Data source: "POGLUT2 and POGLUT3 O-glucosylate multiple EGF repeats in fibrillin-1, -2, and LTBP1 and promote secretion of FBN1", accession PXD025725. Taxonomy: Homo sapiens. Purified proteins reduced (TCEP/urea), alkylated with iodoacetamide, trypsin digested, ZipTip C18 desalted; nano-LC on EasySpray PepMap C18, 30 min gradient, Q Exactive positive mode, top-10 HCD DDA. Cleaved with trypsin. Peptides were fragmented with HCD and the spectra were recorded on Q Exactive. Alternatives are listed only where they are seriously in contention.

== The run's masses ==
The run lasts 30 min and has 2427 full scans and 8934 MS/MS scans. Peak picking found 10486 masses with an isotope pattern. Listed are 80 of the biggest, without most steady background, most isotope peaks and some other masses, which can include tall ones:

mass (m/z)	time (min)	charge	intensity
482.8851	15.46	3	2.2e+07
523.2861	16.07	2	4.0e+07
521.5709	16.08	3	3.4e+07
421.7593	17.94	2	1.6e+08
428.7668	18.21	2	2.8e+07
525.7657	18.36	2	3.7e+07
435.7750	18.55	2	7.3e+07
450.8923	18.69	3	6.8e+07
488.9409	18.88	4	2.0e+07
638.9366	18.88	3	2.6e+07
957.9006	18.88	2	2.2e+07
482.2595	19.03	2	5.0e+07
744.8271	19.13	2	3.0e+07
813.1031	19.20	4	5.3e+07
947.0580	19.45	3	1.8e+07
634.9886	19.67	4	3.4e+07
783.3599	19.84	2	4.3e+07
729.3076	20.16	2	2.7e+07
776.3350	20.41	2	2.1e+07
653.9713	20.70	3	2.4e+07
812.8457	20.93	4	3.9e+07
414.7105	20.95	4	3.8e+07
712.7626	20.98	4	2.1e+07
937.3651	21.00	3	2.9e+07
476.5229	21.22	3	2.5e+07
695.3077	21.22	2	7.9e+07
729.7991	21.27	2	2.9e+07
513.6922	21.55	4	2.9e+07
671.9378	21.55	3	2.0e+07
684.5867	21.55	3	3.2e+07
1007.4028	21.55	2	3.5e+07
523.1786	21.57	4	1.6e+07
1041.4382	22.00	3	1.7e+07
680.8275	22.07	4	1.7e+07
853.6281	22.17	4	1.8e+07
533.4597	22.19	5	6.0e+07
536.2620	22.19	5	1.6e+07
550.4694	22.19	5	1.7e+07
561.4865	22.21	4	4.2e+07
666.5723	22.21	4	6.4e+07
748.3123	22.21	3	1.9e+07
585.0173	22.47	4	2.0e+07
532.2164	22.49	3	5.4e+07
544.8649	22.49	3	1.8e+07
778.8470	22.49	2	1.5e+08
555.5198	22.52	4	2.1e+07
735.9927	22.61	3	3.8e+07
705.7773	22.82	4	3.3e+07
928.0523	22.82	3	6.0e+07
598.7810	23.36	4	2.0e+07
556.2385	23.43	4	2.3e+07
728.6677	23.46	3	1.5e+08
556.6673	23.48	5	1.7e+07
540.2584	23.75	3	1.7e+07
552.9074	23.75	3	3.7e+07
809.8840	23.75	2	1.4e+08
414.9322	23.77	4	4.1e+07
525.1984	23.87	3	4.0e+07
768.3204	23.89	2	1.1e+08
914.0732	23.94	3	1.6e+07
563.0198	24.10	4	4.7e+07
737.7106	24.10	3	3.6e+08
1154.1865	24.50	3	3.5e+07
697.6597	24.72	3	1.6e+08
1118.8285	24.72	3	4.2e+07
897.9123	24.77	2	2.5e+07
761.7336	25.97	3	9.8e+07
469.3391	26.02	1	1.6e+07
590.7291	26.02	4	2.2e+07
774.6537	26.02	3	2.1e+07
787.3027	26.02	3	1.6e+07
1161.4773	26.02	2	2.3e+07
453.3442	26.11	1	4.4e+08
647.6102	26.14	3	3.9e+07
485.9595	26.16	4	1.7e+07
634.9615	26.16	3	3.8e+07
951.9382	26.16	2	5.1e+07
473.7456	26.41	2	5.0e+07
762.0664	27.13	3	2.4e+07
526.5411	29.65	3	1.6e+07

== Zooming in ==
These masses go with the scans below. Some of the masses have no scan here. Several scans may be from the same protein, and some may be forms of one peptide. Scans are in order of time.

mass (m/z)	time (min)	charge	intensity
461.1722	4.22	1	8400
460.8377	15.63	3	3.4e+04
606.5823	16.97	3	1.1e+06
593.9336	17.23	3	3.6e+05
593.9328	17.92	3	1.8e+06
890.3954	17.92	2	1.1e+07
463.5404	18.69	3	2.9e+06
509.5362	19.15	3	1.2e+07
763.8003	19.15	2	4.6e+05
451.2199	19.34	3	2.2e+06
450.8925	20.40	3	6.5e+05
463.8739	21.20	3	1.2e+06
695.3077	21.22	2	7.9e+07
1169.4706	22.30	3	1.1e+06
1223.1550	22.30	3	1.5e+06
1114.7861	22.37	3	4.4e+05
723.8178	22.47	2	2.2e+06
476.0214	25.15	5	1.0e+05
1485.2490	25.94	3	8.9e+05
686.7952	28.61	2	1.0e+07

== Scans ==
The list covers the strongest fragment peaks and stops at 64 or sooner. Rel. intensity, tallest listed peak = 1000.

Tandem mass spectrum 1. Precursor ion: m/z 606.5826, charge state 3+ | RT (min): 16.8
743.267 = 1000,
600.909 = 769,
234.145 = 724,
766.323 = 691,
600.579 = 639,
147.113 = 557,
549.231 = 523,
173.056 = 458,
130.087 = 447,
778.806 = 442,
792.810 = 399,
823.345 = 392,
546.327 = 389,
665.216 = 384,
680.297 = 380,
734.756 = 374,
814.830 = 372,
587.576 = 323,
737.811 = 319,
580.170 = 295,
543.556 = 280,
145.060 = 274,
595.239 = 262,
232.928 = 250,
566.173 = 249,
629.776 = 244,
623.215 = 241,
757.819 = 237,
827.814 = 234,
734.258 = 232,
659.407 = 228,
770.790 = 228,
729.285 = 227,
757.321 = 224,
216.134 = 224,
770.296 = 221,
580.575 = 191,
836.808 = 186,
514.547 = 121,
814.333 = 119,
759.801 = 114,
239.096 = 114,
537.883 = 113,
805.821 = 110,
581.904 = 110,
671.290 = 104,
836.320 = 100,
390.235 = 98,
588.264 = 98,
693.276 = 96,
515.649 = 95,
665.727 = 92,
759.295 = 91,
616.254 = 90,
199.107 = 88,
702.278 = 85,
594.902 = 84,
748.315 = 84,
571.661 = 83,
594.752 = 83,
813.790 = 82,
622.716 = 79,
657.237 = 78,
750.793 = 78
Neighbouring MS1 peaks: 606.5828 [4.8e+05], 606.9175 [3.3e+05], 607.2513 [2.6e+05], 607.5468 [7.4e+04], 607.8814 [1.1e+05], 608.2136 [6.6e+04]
Peak labels: y1 (147.11), y2 (234.15), y4 (390.24), y6 (546.33), y7 (659.41), y12²⁺ (629.78), y13²⁺ (680.30), y14²⁺ (737.81), y15²⁺ (766.32), y16²⁺ (823.35), y16³⁺ (549.23), y17³⁺ (587.58), b2 (173.06), y1-NH3 (130.09), y2-H2O (216.13), y13-H2O²⁺ (671.29), y15-H2O²⁺ (757.32), y16-H2O²⁺ (814.33), y16-NH3²⁺ (814.83), a2 (145.06), precursor-H2O³⁺ (600.58), precursor-NH3³⁺ (600.91), y15-H2O²⁺ 13C (757.82)
Best hit: GDNGDTAC(cam)SNEIGVGVSK with a calcium ion in place of two protons (+37.947 Da); the site is not settled (confidence 90%)
Source protein: Fibrillin-1 (FBN1, P35555)

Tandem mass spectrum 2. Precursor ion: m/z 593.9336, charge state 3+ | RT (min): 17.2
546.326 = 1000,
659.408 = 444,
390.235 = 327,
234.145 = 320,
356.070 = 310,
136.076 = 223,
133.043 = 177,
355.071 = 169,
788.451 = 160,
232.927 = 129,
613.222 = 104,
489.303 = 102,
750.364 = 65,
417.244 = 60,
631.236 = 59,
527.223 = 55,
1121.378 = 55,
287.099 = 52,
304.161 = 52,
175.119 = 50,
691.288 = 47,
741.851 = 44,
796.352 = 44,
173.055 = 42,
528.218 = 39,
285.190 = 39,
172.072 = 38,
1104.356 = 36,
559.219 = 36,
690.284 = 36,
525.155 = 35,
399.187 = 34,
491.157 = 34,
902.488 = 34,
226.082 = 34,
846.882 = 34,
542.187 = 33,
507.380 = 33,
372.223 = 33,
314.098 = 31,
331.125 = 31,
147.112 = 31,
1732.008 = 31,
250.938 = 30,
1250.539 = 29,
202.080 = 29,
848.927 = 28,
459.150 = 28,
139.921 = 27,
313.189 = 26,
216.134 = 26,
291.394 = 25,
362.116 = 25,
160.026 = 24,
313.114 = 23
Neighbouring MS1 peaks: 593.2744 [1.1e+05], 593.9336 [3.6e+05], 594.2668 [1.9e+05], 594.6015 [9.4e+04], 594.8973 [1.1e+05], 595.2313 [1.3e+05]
Relative to scan 1, the neutral mass is about 37.95 Da lighter. Shared peaks include that scan's b2, y1, y2, y4, y6 and y7.
Peak labels: y1 (147.11), y2 (234.15), y4 (390.24), y5 (489.30), y6 (546.33), y7 (659.41), y8 (788.45), y9 (902.49), b2 (173.06), b3 (287.10), b5 (459.15), b7 (631.24), b11 (1121.38), y2-H2O (216.13), y4-H2O (372.22), b6-H2O (542.19), b7-H2O (613.22), b11-NH3 (1104.36), NG internal (172.07), SN internal (202.08), SNE-H2O internal (313.11), GVGV internal (313.19), SNE internal (331.13), C(cam)SNE internal (491.16), immonium C(cam) (133.04)
Best hit: GDNGDTAC(cam)SNEIGVGVSK (confidence 99%)
Source protein: Fibrillin-1 (FBN1, P35555)

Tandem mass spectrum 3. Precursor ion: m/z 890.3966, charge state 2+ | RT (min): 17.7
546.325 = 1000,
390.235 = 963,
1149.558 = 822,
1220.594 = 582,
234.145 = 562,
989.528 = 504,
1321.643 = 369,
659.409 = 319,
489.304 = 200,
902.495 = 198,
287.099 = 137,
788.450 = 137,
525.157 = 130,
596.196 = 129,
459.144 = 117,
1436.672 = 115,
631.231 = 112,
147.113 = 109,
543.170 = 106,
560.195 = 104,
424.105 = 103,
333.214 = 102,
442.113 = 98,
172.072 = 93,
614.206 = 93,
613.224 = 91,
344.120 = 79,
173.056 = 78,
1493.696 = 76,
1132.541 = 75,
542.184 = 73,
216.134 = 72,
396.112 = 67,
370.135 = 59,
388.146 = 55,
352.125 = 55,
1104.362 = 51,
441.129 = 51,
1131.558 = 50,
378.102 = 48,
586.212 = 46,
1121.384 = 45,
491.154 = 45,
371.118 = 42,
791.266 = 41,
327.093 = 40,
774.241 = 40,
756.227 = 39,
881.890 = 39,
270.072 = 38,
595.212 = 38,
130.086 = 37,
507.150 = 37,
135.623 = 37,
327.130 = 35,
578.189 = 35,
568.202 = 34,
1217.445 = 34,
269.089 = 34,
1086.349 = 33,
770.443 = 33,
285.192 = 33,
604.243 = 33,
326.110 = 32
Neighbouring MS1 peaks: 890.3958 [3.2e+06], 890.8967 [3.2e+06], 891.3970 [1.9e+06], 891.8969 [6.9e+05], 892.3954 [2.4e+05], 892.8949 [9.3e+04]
The same neutral mass as scan 2, in a different charge state and at about the same time. Shared peaks include scan 2's y1, y2, y4, y5, y6, y7, y8 and y9.
Peak labels: y1 (147.11), y2 (234.15), y3 (333.21), y4 (390.24), y5 (489.30), y6 (546.33), y7 (659.41), y8 (788.45), y9 (902.50), y10 (989.53), y11 (1149.56), y12 (1220.59), y13 (1321.64), y14 (1436.67), y15 (1493.70), b2 (173.06), b3 (287.10), b4 (344.12), b5 (459.14), b6 (560.20), b7 (631.23), b8 (791.27), b11 (1121.38), y1-NH3 (130.09), y2-H2O (216.13), y8-H2O (770.44), y11-NH3 (1132.54), b3-H2O (269.09), b3-NH3 (270.07), b4-H2O (326.11), b4-NH3 (327.09), b6-H2O (542.18), b6-NH3 (543.17), b7-H2O (613.22), b7-NH3 (614.21), b8-NH3 (774.24), b11-NH3 (1104.36), b12-NH3 (1217.45), precursor-NH3²⁺ (881.89), NG internal (172.07), NGDT internal (388.15), C(cam)SNE internal (491.15)
Best hit: GDNGDTAC(cam)SNEIGVGVSK (confidence 99%)
Source protein: Fibrillin-1 (FBN1, P35555)

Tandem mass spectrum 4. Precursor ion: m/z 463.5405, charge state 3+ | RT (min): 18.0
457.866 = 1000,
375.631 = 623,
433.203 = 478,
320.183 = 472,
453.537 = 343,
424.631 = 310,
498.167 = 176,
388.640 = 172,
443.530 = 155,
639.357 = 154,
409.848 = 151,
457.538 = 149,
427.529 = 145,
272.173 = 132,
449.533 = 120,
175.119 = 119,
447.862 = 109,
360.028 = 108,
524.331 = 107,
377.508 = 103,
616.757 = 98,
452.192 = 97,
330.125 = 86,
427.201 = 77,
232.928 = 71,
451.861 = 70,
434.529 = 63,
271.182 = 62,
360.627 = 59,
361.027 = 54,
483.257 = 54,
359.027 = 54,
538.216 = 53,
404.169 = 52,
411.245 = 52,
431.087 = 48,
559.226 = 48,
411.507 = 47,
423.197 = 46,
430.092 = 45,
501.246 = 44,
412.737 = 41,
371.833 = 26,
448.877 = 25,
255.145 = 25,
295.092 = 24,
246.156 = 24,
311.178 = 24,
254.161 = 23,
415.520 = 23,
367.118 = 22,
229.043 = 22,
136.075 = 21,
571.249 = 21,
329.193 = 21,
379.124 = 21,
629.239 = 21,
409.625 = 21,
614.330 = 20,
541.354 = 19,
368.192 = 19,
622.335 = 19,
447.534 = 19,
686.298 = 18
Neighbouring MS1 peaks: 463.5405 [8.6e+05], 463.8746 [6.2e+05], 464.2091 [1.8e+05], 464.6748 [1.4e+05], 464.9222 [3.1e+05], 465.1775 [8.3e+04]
Peak labels: no ion series assigned
Best hit: unknown

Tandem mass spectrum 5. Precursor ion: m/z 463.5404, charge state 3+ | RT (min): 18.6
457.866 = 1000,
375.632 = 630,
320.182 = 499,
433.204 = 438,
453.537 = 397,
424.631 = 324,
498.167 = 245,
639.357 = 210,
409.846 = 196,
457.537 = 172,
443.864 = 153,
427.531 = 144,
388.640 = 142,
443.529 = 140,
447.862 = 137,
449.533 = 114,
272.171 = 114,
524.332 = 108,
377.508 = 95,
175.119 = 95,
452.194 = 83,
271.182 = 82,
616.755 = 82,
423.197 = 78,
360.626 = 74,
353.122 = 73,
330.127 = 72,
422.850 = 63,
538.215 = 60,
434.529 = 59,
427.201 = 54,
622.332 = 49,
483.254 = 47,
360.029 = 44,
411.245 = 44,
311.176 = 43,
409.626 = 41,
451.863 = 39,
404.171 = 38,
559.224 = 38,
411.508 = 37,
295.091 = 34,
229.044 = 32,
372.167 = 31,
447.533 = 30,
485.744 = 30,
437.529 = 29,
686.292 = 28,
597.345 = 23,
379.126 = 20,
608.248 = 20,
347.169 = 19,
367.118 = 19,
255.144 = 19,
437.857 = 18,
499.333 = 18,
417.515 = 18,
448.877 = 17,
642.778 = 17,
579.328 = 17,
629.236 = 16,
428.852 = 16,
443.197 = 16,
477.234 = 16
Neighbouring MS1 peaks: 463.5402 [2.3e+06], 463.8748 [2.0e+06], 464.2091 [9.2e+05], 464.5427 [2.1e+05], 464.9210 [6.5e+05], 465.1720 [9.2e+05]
Peak labels: no ion series assigned
Best hit: not identified

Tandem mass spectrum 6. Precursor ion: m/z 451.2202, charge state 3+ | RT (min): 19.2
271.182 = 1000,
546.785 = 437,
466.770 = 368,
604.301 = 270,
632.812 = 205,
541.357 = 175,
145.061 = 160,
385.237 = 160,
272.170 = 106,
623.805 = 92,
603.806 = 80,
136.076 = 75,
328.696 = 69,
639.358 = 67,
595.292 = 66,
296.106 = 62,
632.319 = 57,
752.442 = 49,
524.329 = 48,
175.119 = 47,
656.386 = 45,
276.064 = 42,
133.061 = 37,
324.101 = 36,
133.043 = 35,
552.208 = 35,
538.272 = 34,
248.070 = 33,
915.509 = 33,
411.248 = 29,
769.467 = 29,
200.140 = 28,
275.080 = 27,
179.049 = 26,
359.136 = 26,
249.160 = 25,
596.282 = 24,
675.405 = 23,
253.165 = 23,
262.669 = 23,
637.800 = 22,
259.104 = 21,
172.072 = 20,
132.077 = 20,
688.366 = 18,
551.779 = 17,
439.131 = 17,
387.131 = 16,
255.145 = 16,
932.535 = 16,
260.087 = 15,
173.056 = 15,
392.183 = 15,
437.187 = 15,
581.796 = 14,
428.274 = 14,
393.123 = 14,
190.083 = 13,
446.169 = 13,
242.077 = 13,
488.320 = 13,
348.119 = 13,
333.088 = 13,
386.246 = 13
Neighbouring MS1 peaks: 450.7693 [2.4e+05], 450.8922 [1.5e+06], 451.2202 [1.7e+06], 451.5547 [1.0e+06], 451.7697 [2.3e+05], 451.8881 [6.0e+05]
Peak labels: y1 (175.12), y2 (272.17), y3 (428.27), y4 (541.36), y4²⁺ (271.18), y5 (656.39), y5²⁺ (328.70), y6 (769.47), y6²⁺ (385.24), y7 (932.54), y7²⁺ (466.77), y8²⁺ (546.79), y9²⁺ (604.30), y10²⁺ (632.81), b2 (145.06), b3 (260.09), y2-NH3 (255.15), y3-NH3 (411.25), y4-NH3 (524.33), y4-NH3²⁺ (262.67), y5-NH3 (639.36), y6-NH3 (752.44), y7-NH3 (915.51), y8-NH3²⁺ (538.27), y9-H2O²⁺ (595.29), y10-H2O²⁺ (623.81), b3-H2O (242.08), GN(deam) internal (173.06), N(deam)C(cam)-CO internal (248.07), N(deam)C(cam) internal (276.06), C(cam)Y-CO internal (296.11), C(cam)Y internal (324.10), GN(deam)C(cam) internal (333.09), YLD internal (392.18), C(cam)YL internal (437.19), N(deam)C(cam)Y internal (439.13), immonium C(cam) (133.04), immonium Y (136.08)
Best hit: SGN(deam)C(cam)YLDIRPR (confidence 99%)
Source protein: Fibrillin-1 (FBN1, P35555)

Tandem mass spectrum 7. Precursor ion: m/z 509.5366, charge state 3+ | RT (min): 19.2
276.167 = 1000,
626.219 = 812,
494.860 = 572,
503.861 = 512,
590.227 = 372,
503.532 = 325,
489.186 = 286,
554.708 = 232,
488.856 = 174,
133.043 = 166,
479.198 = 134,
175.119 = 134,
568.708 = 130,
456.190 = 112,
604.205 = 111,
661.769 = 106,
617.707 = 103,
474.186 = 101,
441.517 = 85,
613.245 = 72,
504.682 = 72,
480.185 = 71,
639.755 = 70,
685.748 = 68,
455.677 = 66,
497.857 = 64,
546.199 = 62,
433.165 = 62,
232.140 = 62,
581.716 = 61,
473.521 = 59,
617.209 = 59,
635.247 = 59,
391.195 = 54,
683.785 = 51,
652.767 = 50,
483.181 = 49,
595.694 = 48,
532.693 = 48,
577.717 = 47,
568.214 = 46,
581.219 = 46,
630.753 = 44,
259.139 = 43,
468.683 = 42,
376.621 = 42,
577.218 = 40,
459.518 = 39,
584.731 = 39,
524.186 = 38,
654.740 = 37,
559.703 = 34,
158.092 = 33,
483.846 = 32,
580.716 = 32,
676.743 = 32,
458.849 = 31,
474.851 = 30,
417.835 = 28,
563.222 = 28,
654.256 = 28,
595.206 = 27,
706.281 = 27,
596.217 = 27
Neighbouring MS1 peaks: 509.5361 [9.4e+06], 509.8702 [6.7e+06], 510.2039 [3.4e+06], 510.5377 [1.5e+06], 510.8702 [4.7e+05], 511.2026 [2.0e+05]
Peak labels: y1 (175.12), y2 (276.17), y3 (391.20), y9²⁺ (584.73), y11²⁺ (683.79), y11³⁺ (456.19), y1-NH3 (158.09), y2-NH3 (259.14), a1 (133.04), precursor-H2O³⁺ (503.53), precursor-NH3³⁺ (503.86)
Best hit: C(cam)PTGYYLNEDTR with a calcium ion in place of two protons (+37.947 Da); the site is not settled (confidence 90%)
Source protein: Fibrillin-1 (FBN1, P35555)

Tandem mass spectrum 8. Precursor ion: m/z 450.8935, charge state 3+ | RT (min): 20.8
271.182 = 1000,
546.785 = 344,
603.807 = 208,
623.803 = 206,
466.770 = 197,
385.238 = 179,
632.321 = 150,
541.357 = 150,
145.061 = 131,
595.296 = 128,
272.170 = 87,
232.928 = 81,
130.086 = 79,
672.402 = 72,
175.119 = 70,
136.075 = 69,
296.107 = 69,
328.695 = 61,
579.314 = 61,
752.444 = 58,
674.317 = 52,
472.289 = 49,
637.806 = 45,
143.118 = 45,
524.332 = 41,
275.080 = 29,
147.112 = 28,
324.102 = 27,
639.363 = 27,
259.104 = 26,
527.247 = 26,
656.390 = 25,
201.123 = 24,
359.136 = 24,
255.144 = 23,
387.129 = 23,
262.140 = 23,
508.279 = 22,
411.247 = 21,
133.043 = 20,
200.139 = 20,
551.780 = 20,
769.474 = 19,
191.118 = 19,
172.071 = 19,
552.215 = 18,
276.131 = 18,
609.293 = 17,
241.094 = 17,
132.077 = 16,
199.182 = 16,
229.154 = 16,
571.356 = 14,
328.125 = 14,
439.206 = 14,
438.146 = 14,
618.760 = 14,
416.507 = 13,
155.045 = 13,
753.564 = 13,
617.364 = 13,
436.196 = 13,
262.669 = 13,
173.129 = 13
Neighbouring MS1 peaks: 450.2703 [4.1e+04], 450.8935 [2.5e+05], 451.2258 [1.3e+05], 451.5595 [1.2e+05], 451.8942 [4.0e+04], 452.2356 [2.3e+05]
Compared with scan 6, the neutral mass is about 0.98 Da lighter. Recurring here: scan 6's y4, y4²⁺, y5, y5²⁺, y6, y6²⁺, y7²⁺ and y8²⁺. Shifted by that mass, divided by the ion's charge: that scan's b3 to 259.10, y9²⁺ to 603.81, y10²⁺ to 632.32.
Peak labels: y1 (175.12), y2 (272.17), y4 (541.36), y4²⁺ (271.18), y5 (656.39), y5²⁺ (328.70), y6 (769.47), y6²⁺ (385.24), y7²⁺ (466.77), y8²⁺ (546.79), y9²⁺ (603.81), y10²⁺ (632.32), b2 (145.06), b3 (259.10), y2-NH3 (255.14), y3-NH3 (411.25), y4-NH3 (524.33), y4-NH3²⁺ (262.67), y5-NH3 (639.36), y6-NH3 (752.44), y9-NH3²⁺ (595.30), y10-NH3²⁺ (623.80), b3-H2O (241.09), GN internal (172.07), NC(cam) internal (275.08), C(cam)Y-CO internal (296.11), C(cam)Y internal (324.10), NC(cam)Y internal (438.15), C(cam)YLD internal (552.22), immonium C(cam) (133.04), immonium Y (136.08)
Best hit: SGNC(cam)YLDIRPR (confidence 99%)
Source protein: Fibrillin-1 (FBN1, P35555)

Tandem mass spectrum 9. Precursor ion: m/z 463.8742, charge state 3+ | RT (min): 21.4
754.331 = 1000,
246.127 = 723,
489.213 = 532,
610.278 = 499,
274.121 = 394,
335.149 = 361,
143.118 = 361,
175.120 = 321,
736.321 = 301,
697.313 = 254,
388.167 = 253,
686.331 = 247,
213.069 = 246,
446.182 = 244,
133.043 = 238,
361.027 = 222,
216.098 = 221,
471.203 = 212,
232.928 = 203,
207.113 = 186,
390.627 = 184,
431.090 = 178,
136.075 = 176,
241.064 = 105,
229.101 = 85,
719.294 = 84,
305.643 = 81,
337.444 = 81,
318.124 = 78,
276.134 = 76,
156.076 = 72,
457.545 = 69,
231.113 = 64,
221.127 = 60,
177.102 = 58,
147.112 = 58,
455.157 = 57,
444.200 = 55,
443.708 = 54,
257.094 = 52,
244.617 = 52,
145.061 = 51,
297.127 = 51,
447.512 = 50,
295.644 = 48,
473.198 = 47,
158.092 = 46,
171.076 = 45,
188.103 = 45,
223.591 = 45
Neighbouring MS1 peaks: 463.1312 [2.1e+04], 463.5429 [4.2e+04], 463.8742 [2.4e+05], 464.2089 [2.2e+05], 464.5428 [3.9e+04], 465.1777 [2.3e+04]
Peak labels: y1 (175.12), y2 (335.15), y4 (610.28), y4²⁺ (305.64), y5 (697.31), y6 (754.33), b2 (274.12), b3 (388.17), b4 (489.21), y1-NH3 (158.09), y2-NH3 (318.12), y3-NH3 (446.18), y4-NH3²⁺ (297.13), y6-H2O (736.32), b4-H2O (471.20), a1 (133.04), a2 (246.13), GS internal (145.06), NT-CO internal (188.10), NT internal (216.10), FQ internal (276.13)
Best hit: C(cam)INTFGSFQC(cam)R (confidence 99%)
Source protein: Fibrillin-1 (FBN1, P35555)

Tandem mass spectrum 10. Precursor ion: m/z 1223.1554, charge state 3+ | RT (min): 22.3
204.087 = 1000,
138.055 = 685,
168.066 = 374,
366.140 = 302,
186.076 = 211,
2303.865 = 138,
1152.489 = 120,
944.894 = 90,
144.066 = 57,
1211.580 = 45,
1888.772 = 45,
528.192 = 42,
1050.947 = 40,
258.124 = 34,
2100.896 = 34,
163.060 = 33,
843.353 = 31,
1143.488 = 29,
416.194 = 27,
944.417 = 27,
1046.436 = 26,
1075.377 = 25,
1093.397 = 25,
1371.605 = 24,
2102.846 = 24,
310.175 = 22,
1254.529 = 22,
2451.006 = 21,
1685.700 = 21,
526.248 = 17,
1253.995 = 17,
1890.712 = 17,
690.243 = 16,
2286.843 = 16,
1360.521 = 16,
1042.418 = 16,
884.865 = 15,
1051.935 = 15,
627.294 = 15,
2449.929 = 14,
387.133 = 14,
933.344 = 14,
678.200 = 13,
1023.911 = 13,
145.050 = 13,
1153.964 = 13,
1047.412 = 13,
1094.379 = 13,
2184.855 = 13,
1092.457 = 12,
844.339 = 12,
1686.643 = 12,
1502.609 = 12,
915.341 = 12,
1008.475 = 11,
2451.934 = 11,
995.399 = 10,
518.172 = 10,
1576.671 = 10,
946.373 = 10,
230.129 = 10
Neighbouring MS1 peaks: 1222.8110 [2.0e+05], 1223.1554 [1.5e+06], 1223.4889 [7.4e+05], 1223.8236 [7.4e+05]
Peak labels: y2 (310.18), y4 (526.25), y5 (627.29), y14 (1685.70), y14²⁺ (843.35), b2 (258.12), b4 (416.19), b8 (933.34), b9 (1093.40), b12 (1360.52), y15-H2O²⁺ (884.87), b8-H2O (915.34), b9-H2O (1075.38), a2 (230.13), oxonium HexNAc fragment (138.06), oxonium HexNAc fragment (144.07), oxonium HexNAc-2H2O (168.07), oxonium HexNAc-H2O (186.08), oxonium HexNAc (204.09), oxonium HexHexNAc (366.14), oxonium Hex2HexNAc (528.19), Y0²⁺ (1050.95), Y1²⁺ (1152.49), Y0 (2100.90), PC(cam)E internal (387.13), PC(cam)EM internal (518.17), PC(cam)EMC(cam) internal (678.20)
Best hit: AWGTPC(cam)EMC(cam)PAVNTSEYK plus an N-glycan near 1566 Da; its composition is open, taking the precursor as the M+1 isotope peak (confidence 90%)
Source protein: Fibrillin-1 (FBN1, P35555)

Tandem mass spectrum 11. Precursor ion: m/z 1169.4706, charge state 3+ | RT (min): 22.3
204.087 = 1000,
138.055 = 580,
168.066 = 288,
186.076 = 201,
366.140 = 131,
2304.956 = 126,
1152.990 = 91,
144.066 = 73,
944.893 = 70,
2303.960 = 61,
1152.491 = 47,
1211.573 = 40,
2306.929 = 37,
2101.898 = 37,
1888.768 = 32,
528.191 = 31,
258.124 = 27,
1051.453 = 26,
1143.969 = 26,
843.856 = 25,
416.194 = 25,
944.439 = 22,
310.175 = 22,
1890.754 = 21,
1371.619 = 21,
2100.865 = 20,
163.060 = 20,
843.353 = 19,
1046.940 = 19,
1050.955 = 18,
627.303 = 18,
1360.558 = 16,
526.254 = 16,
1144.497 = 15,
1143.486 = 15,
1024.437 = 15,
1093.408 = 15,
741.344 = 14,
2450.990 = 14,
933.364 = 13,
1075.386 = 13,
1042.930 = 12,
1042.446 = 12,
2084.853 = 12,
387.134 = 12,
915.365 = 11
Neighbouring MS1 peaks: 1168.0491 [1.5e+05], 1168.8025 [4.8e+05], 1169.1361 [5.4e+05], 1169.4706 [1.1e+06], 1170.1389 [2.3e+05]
Peak labels: y2 (310.18), y4 (526.25), y5 (627.30), y6 (741.34), y14²⁺ (843.35), b2 (258.12), b4 (416.19), b8 (933.36), b9 (1093.41), b12 (1360.56), b8-H2O (915.37), b9-H2O (1075.39), oxonium HexNAc fragment (138.06), oxonium HexNAc fragment (144.07), oxonium HexNAc-2H2O (168.07), oxonium HexNAc-H2O (186.08), oxonium HexNAc (204.09), oxonium HexHexNAc (366.14), oxonium Hex2HexNAc (528.19), Y0²⁺ (1050.96), Y1²⁺ (1152.49), Y0 (2100.87), Y1 (2303.96), PC(cam)E internal (387.13), y14²⁺ 13C (843.86), Y0²⁺ 13C (1051.45), Y1²⁺ 13C (1152.99), Y1 13C (2304.96)
Best hit: AWGTPC(cam)EMC(cam)PAVNTSEYK carrying about 1404 Da of N-glycan of unsettled composition, taking the precursor as the M+2 isotope peak (confidence 90%)
Source protein: Fibrillin-1 (FBN1, P35555)

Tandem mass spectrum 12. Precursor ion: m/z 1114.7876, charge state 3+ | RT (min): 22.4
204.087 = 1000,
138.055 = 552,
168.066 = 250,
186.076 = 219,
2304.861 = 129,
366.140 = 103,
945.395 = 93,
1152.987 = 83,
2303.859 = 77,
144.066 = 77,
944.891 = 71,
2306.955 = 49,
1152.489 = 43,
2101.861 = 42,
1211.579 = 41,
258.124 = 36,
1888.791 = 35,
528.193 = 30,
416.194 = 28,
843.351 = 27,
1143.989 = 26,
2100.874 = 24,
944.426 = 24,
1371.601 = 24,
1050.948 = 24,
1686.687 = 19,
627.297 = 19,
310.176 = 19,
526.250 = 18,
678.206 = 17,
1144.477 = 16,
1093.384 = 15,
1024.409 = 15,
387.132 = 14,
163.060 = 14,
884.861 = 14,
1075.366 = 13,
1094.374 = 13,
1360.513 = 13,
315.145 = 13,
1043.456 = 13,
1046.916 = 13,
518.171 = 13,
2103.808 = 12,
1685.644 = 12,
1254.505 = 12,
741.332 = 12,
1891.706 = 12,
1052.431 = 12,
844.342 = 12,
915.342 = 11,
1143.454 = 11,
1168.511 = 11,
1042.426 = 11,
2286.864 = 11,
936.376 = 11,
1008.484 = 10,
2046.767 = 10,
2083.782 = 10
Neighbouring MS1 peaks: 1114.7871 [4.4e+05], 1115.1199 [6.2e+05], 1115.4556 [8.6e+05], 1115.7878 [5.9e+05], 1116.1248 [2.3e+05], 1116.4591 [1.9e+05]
Peak labels: y2 (310.18), y4 (526.25), y5 (627.30), y6 (741.33), y9 (1008.48), y10 (1168.51), y14²⁺ (843.35), b2 (258.12), b3 (315.15), b4 (416.19), b9 (1093.38), y15-H2O²⁺ (884.86), b8-H2O (915.34), b9-H2O (1075.37), oxonium HexNAc fragment (138.06), oxonium HexNAc fragment (144.07), oxonium HexNAc-2H2O (168.07), oxonium HexNAc-H2O (186.08), oxonium HexNAc (204.09), oxonium HexHexNAc (366.14), oxonium Hex2HexNAc (528.19), Y0²⁺ (1050.95), Y1²⁺ (1152.49), Y0 (2100.87), PC(cam)E internal (387.13), PC(cam)EM internal (518.17), PC(cam)EMC(cam) internal (678.21), Y1²⁺ 13C (1152.99), Y0 13C (2101.86)
Best hit: AWGTPC(cam)EMC(cam)PAVNTSEYK, glycosylated (about 1241 Da of glycan, composition uncertain) (confidence 90%)
Source protein: Fibrillin-1 (FBN1, P35555)

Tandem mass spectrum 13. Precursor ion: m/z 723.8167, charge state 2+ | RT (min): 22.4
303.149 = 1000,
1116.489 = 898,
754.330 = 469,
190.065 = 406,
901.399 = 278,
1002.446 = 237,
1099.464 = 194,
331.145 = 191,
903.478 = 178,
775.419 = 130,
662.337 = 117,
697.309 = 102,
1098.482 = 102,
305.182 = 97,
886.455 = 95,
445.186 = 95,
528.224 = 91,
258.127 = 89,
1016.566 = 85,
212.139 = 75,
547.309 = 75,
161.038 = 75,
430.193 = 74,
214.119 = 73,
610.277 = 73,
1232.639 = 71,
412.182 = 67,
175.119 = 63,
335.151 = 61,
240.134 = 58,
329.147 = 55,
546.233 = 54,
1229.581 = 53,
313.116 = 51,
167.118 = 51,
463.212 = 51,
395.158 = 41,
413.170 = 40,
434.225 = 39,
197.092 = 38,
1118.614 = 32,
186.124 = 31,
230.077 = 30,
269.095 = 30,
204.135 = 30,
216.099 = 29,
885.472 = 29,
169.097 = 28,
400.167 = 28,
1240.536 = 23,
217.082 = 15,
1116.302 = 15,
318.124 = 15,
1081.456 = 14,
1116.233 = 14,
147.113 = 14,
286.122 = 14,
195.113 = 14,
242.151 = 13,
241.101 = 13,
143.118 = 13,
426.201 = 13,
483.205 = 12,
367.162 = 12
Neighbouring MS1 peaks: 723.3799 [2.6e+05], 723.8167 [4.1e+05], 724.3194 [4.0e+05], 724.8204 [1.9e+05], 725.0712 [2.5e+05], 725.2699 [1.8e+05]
Compared with scan 9, the neutral mass is about 57.02 Da heavier. The peaks in common include that scan's y1, y2, y4, y5 and y6. Moved by the same mass: that scan's b2 to 331.15, b3 to 445.19, b4 to 546.23.
Peak labels: y1 (175.12), y2 (335.15), y3 (463.21), y4 (610.28), y5 (697.31), y6 (754.33), y7 (901.40), y8 (1002.45), y9 (1116.49), y10 (1229.58), b2 (331.15), b3 (445.19), b4 (546.23), y2-NH3 (318.12), y9-H2O (1098.48), y9-NH3 (1099.46), b4-H2O (528.22), a1 (190.07), a2 (303.15), NT internal (216.10)
Best hit: (cam)-C(cam)INTFGSFQC(cam)R (confidence 70%) / something else (confidence 30%)
Source protein: Fibrillin-1 (FBN1, P35555), if the peptide is right

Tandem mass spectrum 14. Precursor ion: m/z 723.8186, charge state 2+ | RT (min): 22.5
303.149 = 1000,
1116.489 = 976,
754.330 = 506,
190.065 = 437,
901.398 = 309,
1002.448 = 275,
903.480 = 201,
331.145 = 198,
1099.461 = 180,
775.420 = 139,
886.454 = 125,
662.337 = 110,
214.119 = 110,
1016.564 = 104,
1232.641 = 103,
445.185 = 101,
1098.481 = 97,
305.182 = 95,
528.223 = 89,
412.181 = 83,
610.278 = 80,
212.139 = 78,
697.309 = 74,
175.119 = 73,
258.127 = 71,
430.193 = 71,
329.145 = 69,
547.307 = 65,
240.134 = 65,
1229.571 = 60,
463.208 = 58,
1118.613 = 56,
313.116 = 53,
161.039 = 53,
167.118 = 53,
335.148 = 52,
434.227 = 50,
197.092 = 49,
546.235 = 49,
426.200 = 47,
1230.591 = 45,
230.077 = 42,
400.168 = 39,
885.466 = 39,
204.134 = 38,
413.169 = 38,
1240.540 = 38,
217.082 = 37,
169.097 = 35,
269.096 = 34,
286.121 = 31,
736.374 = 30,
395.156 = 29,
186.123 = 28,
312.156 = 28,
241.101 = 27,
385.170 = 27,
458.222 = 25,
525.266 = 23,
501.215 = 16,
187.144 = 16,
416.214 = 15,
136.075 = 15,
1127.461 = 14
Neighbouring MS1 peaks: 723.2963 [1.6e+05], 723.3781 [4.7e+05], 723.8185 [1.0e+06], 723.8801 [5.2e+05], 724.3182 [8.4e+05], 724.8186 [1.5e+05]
Relative to scan 9, the neutral mass is about 57.02 Da heavier. The peaks in common include that scan's y1, y2, y4, y5 and y6. Shifted by that mass: scan 9's b2 to 331.15, b3 to 445.19, b4 to 546.24.
Peak labels: y1 (175.12), y2 (335.15), y3 (463.21), y4 (610.28), y5 (697.31), y6 (754.33), y7 (901.40), y8 (1002.45), y9 (1116.49), y10 (1229.57), b2 (331.15), b3 (445.19), b4 (546.24), y9-H2O (1098.48), y9-NH3 (1099.46), b4-H2O (528.22), a1 (190.07), a2 (303.15)
Best hit: (cam)-C(cam)INTFGSFQC(cam)R (confidence 70%) / something else (confidence 30%)
Source protein: Fibrillin-1 (FBN1, P35555), if the peptide is right

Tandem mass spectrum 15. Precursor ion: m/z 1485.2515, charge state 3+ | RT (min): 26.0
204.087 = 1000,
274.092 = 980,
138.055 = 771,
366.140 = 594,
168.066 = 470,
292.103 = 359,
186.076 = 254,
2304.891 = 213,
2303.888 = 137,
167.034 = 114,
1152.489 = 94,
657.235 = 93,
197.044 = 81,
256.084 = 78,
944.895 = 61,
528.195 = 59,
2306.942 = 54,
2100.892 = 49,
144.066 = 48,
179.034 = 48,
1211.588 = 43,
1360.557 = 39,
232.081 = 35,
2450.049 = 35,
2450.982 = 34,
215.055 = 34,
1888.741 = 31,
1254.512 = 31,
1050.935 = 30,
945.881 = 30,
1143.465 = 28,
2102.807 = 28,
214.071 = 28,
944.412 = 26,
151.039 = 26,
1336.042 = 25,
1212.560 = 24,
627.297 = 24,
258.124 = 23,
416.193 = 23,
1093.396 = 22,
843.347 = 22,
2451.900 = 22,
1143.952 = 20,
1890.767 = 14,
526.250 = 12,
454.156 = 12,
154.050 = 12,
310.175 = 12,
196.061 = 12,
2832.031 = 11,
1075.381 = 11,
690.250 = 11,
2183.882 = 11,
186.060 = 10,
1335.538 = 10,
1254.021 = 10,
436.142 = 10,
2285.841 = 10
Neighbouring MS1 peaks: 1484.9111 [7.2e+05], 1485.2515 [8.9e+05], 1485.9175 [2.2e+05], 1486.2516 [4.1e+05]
Peak labels: y2 (310.18), y4 (526.25), y5 (627.30), y14²⁺ (843.35), b2 (258.12), b4 (416.19), b9 (1093.40), b12 (1360.56), b9-H2O (1075.38), oxonium HexNAc fragment (138.06), oxonium HexNAc fragment (144.07), oxonium HexNAc-2H2O (168.07), oxonium HexNAc-H2O (186.08), oxonium HexNAc (204.09), oxonium NeuAc-H2O (274.09), oxonium NeuAc (292.10), oxonium HexHexNAc (366.14), oxonium Hex2HexNAc (528.20), oxonium HexHexNAcNeuAc (657.24), Y0²⁺ (1050.94), Y1²⁺ (1152.49), Y2²⁺ (1254.02), Y0 (2100.89), Y1+Fuc (2450.05), Y2²⁺ 13C (1254.51)
Best hit: AWGTPC(cam)EMC(cam)PAVN(HexNAc4Hex5Fuc1NeuAc2)TSEYK as its M+2 isotope (confidence 90%)
Source protein: Fibrillin-1 (FBN1, P35555)

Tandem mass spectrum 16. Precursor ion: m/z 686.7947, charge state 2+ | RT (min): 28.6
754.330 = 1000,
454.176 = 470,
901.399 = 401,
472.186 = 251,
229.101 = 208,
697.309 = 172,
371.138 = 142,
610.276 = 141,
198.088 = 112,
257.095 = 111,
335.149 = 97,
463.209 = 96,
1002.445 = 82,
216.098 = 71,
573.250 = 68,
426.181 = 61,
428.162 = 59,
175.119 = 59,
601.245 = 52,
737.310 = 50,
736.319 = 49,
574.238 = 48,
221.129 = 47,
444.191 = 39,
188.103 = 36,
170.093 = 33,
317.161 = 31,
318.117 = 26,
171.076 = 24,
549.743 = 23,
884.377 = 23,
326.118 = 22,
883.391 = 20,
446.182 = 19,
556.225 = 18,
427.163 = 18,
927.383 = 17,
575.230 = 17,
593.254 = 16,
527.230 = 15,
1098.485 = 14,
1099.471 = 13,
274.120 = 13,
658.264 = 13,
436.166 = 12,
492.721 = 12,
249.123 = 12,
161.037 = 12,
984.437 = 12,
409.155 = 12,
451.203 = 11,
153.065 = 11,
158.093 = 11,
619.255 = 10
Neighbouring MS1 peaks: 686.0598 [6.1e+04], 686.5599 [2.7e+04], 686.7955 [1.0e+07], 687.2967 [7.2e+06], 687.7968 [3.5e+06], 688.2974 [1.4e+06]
Relative to scan 9, the neutral mass is about 17.03 Da lighter. Shared peaks include that scan's b2, y1, y2, y4, y5 and y6. Shifted by that mass: scan 9's b3 to 371.14, b4 to 472.19.
Peak labels: y1 (175.12), y2 (335.15), y3 (463.21), y4 (610.28), y5 (697.31), y6 (754.33), y7 (901.40), y7²⁺ (451.20), y8 (1002.45), y9 (1099.47), b2 (274.12), b3 (371.14), b4 (472.19), b5 (619.26), y1-NH3 (158.09), y3-NH3 (446.18), y4-NH3 (593.25), y6-H2O (736.32), y6-NH3 (737.31), y7-H2O (883.39), y7-NH3 (884.38), y8-H2O (984.44), y8-H2O²⁺ (492.72), b4-H2O (454.18), b5-H2O (601.25), b6-H2O (658.26), a4 (444.19), TF-CO internal (221.13), TF internal (249.12), FQC(cam) internal (436.17)
Best hit: C(cam)IN(-nh3)TFGSFQC(cam)R (confidence 65%) / something else (confidence 35%)
Source protein: Fibrillin-1 (FBN1, P35555), if the peptide is right

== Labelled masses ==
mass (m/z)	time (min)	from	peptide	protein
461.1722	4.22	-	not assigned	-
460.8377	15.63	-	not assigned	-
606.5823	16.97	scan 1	GDNGDTAC(cam)SNEIGVGVSK with a calcium ion in place of two protons (+37.947 Da); the site is not settled	FBN1
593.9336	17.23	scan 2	GDNGDTAC(cam)SNEIGVGVSK	FBN1
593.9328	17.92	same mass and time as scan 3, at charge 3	GDNGDTAC(cam)SNEIGVGVSK	FBN1
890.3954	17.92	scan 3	GDNGDTAC(cam)SNEIGVGVSK	FBN1
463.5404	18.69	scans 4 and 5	not assigned	-
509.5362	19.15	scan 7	C(cam)PTGYYLNEDTR and a calcium ion in place of two protons (+37.947 Da), position not fixed by the fragments	FBN1
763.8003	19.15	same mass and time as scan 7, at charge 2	C(cam)PTGYYLNEDTR with a calcium ion in place of two protons (+37.947 Da); the site is not settled	FBN1
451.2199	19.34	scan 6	SGN(deam)C(cam)YLDIRPR	FBN1
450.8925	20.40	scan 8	SGNC(cam)YLDIRPR	FBN1
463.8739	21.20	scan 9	C(cam)INTFGSFQC(cam)R	FBN1
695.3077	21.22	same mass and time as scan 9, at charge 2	C(cam)INTFGSFQC(cam)R	FBN1
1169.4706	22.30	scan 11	AWGTPC(cam)EMC(cam)PAVNTSEYK carrying about 1404 Da of N-glycan of unsettled composition, taking the precursor as the M+2 isotope peak	FBN1
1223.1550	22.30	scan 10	AWGTPC(cam)EMC(cam)PAVNTSEYK carrying about 1566 Da of N-glycan of unsettled composition, taking the precursor as the M+1 isotope peak	FBN1
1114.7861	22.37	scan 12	AWGTPC(cam)EMC(cam)PAVNTSEYK plus an N-glycan near 1241 Da; its composition is open	FBN1
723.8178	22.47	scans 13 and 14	(cam)-C(cam)INTFGSFQC(cam)R (uncertain)	FBN1, if the peptide is right
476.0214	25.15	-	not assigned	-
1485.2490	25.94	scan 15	AWGTPC(cam)EMC(cam)PAVN(HexNAc4Hex5Fuc1NeuAc2)TSEYK as its M+2 isotope	FBN1
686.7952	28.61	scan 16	C(cam)IN(-nh3)TFGSFQC(cam)R (uncertain)	FBN1, if the peptide is right

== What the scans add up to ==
- Scans 1, 2, 3, 6, 7, 8, 9, 10, 11, 12 and 15: 5 peptides of Fibrillin-1 (FBN1, P35555). These scans cover residues 1531-1559, 1569-1586 and 1622-1644 of its 2871 residues. Scans 13, 14 and 16 may belong here too.